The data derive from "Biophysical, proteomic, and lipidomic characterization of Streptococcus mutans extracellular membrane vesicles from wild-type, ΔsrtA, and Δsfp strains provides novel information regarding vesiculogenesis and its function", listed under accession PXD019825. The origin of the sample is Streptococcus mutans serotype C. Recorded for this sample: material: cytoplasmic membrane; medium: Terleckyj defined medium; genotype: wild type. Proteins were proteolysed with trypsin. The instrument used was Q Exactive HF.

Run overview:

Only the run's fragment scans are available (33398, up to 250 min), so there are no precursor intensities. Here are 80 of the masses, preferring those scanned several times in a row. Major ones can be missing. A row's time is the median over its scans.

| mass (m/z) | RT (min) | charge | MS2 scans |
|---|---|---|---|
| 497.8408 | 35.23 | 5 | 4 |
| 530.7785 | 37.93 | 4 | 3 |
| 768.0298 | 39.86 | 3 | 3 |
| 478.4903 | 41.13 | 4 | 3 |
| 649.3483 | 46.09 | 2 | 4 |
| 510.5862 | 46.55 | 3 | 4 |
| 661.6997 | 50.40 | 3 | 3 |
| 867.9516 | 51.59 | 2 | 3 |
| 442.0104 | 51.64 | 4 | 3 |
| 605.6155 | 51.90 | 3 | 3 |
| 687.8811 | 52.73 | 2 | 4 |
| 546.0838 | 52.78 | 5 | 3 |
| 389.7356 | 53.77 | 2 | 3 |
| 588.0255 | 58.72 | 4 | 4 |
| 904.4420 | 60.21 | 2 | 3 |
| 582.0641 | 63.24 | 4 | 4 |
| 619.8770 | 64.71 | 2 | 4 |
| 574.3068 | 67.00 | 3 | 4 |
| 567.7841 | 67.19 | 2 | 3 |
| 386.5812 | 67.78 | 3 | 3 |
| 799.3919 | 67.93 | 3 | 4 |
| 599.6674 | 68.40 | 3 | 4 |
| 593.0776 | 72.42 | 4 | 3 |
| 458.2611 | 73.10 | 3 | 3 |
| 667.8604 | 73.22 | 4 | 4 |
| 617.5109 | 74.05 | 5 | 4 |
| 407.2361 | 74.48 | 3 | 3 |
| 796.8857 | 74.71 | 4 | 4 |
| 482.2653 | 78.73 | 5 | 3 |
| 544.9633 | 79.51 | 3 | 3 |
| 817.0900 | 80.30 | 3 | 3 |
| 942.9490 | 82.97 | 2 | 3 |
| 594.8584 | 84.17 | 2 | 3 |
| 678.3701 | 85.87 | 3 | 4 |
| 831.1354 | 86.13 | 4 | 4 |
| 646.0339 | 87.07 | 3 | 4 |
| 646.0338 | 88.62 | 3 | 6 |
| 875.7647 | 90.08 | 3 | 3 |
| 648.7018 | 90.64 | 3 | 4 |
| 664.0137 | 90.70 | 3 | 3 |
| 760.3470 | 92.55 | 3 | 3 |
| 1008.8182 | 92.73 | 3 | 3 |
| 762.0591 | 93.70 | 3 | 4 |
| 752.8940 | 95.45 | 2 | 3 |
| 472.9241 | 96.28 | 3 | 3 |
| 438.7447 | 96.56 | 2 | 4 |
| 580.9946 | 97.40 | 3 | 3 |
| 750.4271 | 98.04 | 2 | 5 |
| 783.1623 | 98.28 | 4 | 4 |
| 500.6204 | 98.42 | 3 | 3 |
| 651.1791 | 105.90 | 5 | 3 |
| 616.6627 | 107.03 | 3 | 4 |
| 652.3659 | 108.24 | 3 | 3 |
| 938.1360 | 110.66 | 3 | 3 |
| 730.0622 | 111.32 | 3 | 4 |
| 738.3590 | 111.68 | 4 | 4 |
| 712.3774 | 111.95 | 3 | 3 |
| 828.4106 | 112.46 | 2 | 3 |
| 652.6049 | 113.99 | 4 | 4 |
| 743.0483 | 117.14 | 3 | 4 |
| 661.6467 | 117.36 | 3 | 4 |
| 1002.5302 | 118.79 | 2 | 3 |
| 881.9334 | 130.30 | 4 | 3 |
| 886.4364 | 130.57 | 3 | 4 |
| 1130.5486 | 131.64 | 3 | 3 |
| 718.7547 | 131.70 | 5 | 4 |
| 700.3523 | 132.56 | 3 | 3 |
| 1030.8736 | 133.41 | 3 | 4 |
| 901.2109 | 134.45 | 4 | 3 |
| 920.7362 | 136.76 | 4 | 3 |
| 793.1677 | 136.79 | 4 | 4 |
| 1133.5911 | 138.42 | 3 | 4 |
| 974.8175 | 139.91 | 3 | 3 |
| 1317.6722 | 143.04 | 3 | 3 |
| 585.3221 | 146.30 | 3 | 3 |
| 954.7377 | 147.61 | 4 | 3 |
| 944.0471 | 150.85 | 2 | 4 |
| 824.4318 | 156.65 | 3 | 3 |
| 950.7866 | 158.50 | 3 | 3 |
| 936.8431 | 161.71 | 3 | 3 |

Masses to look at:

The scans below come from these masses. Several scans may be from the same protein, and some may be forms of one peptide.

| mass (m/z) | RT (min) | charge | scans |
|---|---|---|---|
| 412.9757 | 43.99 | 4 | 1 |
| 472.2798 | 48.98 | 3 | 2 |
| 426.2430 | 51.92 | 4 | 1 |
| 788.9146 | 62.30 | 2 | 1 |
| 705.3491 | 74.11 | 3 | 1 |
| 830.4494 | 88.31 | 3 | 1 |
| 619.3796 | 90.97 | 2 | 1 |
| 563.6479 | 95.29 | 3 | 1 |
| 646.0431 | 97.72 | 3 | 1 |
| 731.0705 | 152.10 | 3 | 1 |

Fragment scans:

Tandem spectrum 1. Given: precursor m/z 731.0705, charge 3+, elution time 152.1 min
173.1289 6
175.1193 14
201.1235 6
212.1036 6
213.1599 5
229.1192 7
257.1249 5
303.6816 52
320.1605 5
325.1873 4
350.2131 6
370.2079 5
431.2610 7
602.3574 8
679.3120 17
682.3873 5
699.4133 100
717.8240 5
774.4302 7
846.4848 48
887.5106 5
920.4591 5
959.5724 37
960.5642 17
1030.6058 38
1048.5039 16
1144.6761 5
Sequence: LDMGYVLQQIALFPNLTVR
Probability: 99%
Source protein: ABC-type quaternary amine transporter (IGS65_002770, A0AAX1K4H2)
Marked peaks:
y6+ 699.4133
y7+ 846.4848
y9+ 1030.6058
y8+ 959.5724
b6+ 679.3120
b9+ 1048.5039
y1+ 175.1193
y5+ 602.3574
b2+ 229.1192
y6++ 350.2131
a2+ 201.1235
internal PN 212.1036
b8+ 920.4591
internal VL 213.1599
internal GYV 320.1605
internal QQ 257.1249
internal LQQ 370.2079
y6-NH3+ 682.3873
internal PNL 325.1873

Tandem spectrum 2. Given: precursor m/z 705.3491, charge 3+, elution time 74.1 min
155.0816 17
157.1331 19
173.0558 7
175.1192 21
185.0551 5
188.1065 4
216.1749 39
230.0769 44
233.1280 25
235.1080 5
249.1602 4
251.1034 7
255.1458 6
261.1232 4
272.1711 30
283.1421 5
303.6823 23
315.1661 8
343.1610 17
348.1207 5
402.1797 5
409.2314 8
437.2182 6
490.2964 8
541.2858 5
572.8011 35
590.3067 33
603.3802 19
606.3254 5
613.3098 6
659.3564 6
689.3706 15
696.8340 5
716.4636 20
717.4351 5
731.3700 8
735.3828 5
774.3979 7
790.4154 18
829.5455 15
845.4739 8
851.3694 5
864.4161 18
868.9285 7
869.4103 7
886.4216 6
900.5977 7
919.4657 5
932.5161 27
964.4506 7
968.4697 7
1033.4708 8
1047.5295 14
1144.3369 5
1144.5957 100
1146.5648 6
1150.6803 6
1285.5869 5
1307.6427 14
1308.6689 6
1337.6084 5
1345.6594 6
Sequence: DGGLYFGPYPDSGAATEIKR
Probability: 90%
Source protein: UvrABC system protein C (uvrC, Q8CWX4)
Marked peaks:
y11+ 1144.5957
b3+ 230.0769
y11++ 572.8011
y9+ 932.5161
y1+ 175.1192
b4+ 343.1610
a4+ 315.1661
y14++ 731.3700
b2+ 173.0558

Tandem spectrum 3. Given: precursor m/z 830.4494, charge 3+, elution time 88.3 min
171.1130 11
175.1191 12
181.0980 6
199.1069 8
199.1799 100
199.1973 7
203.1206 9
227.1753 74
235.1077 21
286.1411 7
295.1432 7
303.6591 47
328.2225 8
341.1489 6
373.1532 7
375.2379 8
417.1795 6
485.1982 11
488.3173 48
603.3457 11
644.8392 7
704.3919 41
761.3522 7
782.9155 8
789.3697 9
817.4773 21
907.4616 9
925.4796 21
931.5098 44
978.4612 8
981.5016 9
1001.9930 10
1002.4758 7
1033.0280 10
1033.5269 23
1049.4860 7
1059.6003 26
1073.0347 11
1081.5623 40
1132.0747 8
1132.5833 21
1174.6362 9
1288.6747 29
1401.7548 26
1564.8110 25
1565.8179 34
Sequence: LITPSQGDIYLNDKNITDISLR
Probability: 99%
Source protein: ABC-type quaternary amine transporter (IGS65_002770, A0AAX1K4H2)
Marked peaks:
a2+ 199.1799
b2+ 227.1753
y4+ 488.3173
y8+ 931.5098
y6+ 704.3919
y19++ 1081.5623
y13+ 13C 1565.8179
y11+ 1288.6747
y12+ 1401.7548
y9+ 1059.6003
y13+ 1564.8110
y18++ 13C 1033.5269
y7+ 817.4773
y16++ 925.4796
y20++ 13C 1132.5833
y1+ 175.1191
y19-NH3++ 1073.0347
internal PSQGD 485.1982
y5+ 603.3457
internal TP-CO 171.1130
y18++ 1033.0280
y10+ 1174.6362
internal TP 199.1069
y3+ 375.2379
y13++ 782.9155
y20++ 1132.0747
b3+ 328.2225
y11++ 644.8392
internal TPS 286.1411
internal TP-H2O 181.0980

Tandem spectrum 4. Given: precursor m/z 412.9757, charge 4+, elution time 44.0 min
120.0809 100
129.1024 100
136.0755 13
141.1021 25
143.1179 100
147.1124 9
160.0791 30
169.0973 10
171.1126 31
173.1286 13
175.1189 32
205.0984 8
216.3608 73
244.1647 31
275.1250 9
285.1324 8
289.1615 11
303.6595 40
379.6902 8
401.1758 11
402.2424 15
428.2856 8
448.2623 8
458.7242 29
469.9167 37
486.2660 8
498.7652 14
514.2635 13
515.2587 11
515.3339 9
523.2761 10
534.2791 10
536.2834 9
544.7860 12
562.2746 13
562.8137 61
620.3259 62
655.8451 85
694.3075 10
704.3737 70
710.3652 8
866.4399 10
Sequence: AGLPADKYLERYPR
Probability: 90%
Source protein: ABC-type quaternary amine transporter (IGS65_002770, A0AAX1K4H2)
Marked peaks:
y10++ 655.8451
y11++ 704.3737
y9++ 620.3259
y8++ 562.8137
y11+++ 469.9167
y1+ 175.1189
y7++ 498.7652
immonium Y 136.0755

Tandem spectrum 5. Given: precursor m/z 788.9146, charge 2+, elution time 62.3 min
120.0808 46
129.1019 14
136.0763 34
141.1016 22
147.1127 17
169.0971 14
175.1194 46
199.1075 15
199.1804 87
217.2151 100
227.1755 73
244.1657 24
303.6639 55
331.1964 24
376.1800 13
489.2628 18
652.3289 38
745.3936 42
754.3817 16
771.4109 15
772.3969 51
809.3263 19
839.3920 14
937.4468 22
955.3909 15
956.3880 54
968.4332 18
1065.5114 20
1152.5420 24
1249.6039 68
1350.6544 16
Sequence: LITPSQGDIYLNDK
Probability: 99%
Source protein: ABC-type quaternary amine transporter (IGS65_002770, A0AAX1K4H2)
Marked peaks:
a2+ 199.1804
b2+ 227.1755
y11+ 1249.6039
y5+ 652.3289
immonium Y 136.0763
y10+ 1152.5420
y8+ 937.4468
y9+ 1065.5114
y4+ 489.2628
y1+ 147.1127
y12+ 1350.6544
internal TP 199.1075
y1-H2O+ 129.1019
y3+ 376.1800

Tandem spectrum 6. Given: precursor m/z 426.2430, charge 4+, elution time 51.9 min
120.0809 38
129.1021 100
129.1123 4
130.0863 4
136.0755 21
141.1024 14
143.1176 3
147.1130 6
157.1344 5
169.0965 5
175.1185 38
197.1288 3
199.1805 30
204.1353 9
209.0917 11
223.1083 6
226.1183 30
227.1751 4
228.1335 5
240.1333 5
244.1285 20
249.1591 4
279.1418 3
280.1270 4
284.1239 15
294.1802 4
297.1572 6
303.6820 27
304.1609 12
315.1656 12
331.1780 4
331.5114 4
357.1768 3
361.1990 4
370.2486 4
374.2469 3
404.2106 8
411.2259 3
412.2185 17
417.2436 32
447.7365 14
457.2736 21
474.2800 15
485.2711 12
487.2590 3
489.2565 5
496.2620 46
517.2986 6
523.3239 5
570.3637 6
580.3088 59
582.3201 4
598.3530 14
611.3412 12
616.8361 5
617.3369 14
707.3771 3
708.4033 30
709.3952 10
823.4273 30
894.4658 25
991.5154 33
Sequence: LLDKAGLPADKYLER
Probability: 99%
Source protein: ABC-type quaternary amine transporter (IGS65_002770, A0AAX1K4H2)
Marked peaks:
y4+ 580.3088
y8++ 496.2620
y1+ 175.1185
y8+ 991.5154
y3+ 417.2436
y6+ 823.4273
a2+ 199.1805
y5+ 708.4033
y7+ 894.4658
immonium Y 136.0755
internal DK 244.1285
y6++ 412.2185
internal PAD 284.1239
internal PA-CO 141.1024
b6+ 598.3530
y7++ 447.7365
internal DKA 315.1656
y2+ 304.1609
a6+ 570.3637
internal PA 169.0965
y11++ 616.8361
b5-H2O+ 523.3239
immonium R 129.1123
y8+++ 13C 331.5114
b2+ 227.1751
y8+++ 331.1780
y8-H2O++ 487.2590

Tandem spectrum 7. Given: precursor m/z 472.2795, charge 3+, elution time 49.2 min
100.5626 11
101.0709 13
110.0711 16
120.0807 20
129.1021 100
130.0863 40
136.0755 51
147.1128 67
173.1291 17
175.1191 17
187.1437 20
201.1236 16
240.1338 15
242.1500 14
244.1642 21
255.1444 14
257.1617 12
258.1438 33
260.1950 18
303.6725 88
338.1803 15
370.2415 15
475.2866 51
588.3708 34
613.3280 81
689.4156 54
Sequence: KQLQDLTLSLQK
Probability: 99%
Source protein: ABC-type quaternary amine transporter (IGS65_002770, A0AAX1K4H2)
Marked peaks:
y1-H2O+ 129.1021
b5+ 613.3280
y1+ 147.1128
y6+ 689.4156
y4+ 475.2866
y1-NH3+ 130.0863
y5+ 588.3708
y2-NH3+ 258.1438
b2-H2O++ 120.0807
internal LS-CO 173.1291
internal LS 201.1236
b2-NH3+ 240.1338
b3+ 370.2415
internal QL 242.1500
immonium Q 101.0709
b2+ 257.1617

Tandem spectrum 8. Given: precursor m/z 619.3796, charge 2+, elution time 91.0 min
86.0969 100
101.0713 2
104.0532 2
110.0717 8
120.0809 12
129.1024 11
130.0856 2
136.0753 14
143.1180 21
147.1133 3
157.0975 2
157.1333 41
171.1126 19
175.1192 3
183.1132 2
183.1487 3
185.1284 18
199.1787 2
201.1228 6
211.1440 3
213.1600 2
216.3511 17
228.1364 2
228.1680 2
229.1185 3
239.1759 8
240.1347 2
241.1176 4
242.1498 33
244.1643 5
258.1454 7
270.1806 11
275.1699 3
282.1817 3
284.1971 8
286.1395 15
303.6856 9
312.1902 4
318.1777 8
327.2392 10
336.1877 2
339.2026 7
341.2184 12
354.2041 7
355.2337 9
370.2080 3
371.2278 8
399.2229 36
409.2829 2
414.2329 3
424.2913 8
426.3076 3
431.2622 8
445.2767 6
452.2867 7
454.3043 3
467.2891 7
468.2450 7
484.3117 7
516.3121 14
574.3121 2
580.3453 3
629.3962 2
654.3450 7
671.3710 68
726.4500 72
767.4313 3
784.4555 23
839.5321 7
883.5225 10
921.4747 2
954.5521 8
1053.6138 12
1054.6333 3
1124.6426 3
Sequence: LGLDIPIAGLQK
Probability: 99%
Source protein: UvrABC system protein C (uvrC, Q8CWX4)
Marked peaks:
immonium L/I 86.0969
y7+ 726.4500
b4+ 399.2229
internal IAG 242.1498
a2+ 143.1180
b2+ 171.1126
internal GLD 286.1395
y5+ 516.3121
y1-H2O+ 129.1024
internal IAGL 355.2337
y3-NH3+ 371.2278
y9+ 954.5521
b3+ 284.1971
internal PIAGL 452.2867
internal PIAG 339.2026
y2-NH3+ 258.1454
y8+ 839.5321
y4+ 445.2767
internal PIAGLQ 580.3453
y1+ 147.1133
y2+ 275.1699
internal PIA 282.1817
internal AGLQ 370.2080
y6+ 629.3962
y1-NH3+ 130.0856
immonium Q 101.0713

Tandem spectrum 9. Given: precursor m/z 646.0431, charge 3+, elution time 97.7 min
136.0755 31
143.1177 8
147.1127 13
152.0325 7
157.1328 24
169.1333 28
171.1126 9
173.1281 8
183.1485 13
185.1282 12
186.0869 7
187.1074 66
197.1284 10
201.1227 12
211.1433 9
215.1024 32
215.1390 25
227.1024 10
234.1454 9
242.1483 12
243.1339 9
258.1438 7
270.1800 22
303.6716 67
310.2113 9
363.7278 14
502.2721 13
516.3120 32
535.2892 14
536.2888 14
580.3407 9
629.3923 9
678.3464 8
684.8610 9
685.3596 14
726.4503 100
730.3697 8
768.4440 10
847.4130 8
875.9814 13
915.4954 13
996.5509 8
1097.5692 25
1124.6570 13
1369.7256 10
Relative to scan 8, the neutral mass is about 698.36 Da heavier. Recurring here: scan 8's y1+, y5+, y6+ and y7+. Shifted by that mass: scan 8's b4+ to 1097.5692 (b10+ here).
Sequence: DVIENKLGLDIPIAGLQK
Probability: 90%
Source protein: UvrABC system protein C (uvrC, Q8CWX4)
Marked peaks:
y7+ 726.4503
a2+ 187.1074
y5+ 516.3120
b2+ 215.1024
b10+ 1097.5692
y7++ 363.7278
y11+ 1124.6570
y1+ 147.1127
internal IAG 242.1483
y6+ 629.3923
internal PIAGLQ 580.3407
y2-NH3+ 258.1438

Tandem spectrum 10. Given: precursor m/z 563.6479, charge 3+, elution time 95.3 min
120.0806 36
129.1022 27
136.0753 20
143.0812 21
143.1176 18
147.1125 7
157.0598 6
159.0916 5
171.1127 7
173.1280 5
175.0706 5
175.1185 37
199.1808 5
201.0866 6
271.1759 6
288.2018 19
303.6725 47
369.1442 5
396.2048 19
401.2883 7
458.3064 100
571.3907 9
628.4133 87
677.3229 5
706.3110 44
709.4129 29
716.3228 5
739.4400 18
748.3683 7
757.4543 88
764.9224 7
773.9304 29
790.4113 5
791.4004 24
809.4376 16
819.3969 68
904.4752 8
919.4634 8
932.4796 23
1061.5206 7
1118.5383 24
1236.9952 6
Sequence: AAEYRDLIEGIGLLR
Probability: 99%
Source protein: UvrABC system protein C (uvrC, Q8CWX4)
Marked peaks:
y4+ 458.3064
y7+ 757.4543
y6+ 628.4133
b7+ 819.3969
b6+ 706.3110
y1+ 175.1185
y12++ 709.4129
y13++ 773.9304
a7+ 791.4004
b10+ 1118.5383
b8+ 932.4796
b2+ 143.0812
immonium Y 136.0753
y2+ 288.2018
y7-H2O+ 739.4400
internal GI-CO 143.1176
y5+ 571.3907
b9+ 1061.5206
internal GI 171.1127
y13-H2O++ 764.9224
y3+ 401.2883
y2-NH3+ 271.1759
internal AE 201.0866

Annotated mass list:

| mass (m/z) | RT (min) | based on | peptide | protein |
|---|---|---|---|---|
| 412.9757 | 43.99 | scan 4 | AGLPADKYLERYPR | ABC-type quaternary amine transporter (A0AAX1K4H2) |
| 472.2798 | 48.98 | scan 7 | KQLQDLTLSLQK | ABC-type quaternary amine transporter (A0AAX1K4H2) |
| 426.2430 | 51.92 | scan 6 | LLDKAGLPADKYLER | ABC-type quaternary amine transporter (A0AAX1K4H2) |
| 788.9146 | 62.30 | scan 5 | LITPSQGDIYLNDK | ABC-type quaternary amine transporter (A0AAX1K4H2) |
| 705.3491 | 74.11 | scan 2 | DGGLYFGPYPDSGAATEIKR | uvrC |
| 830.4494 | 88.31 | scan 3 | LITPSQGDIYLNDKNITDISLR | ABC-type quaternary amine transporter (A0AAX1K4H2) |
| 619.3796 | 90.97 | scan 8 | LGLDIPIAGLQK | uvrC |
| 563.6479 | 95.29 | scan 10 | AAEYRDLIEGIGLLR | uvrC |
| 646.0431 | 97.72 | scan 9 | DVIENKLGLDIPIAGLQK | uvrC |
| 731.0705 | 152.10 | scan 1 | LDMGYVLQQIALFPNLTVR | ABC-type quaternary amine transporter (A0AAX1K4H2) |

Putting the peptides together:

- Scans 1, 3, 4, 5, 6 and 7: 6 peptides of ABC-type quaternary amine transporter (IGS65_002770, A0AAX1K4H2). These scans cover residues 50-71, 75-93, 117-134 and 172-183 of its 240 residues.
- Scans 2, 8, 9 and 10: 4 peptides of UvrABC system protein C (uvrC, Q8CWX4). These scans cover residues 121-140, 218-232 and 464-481 of its 595 residues.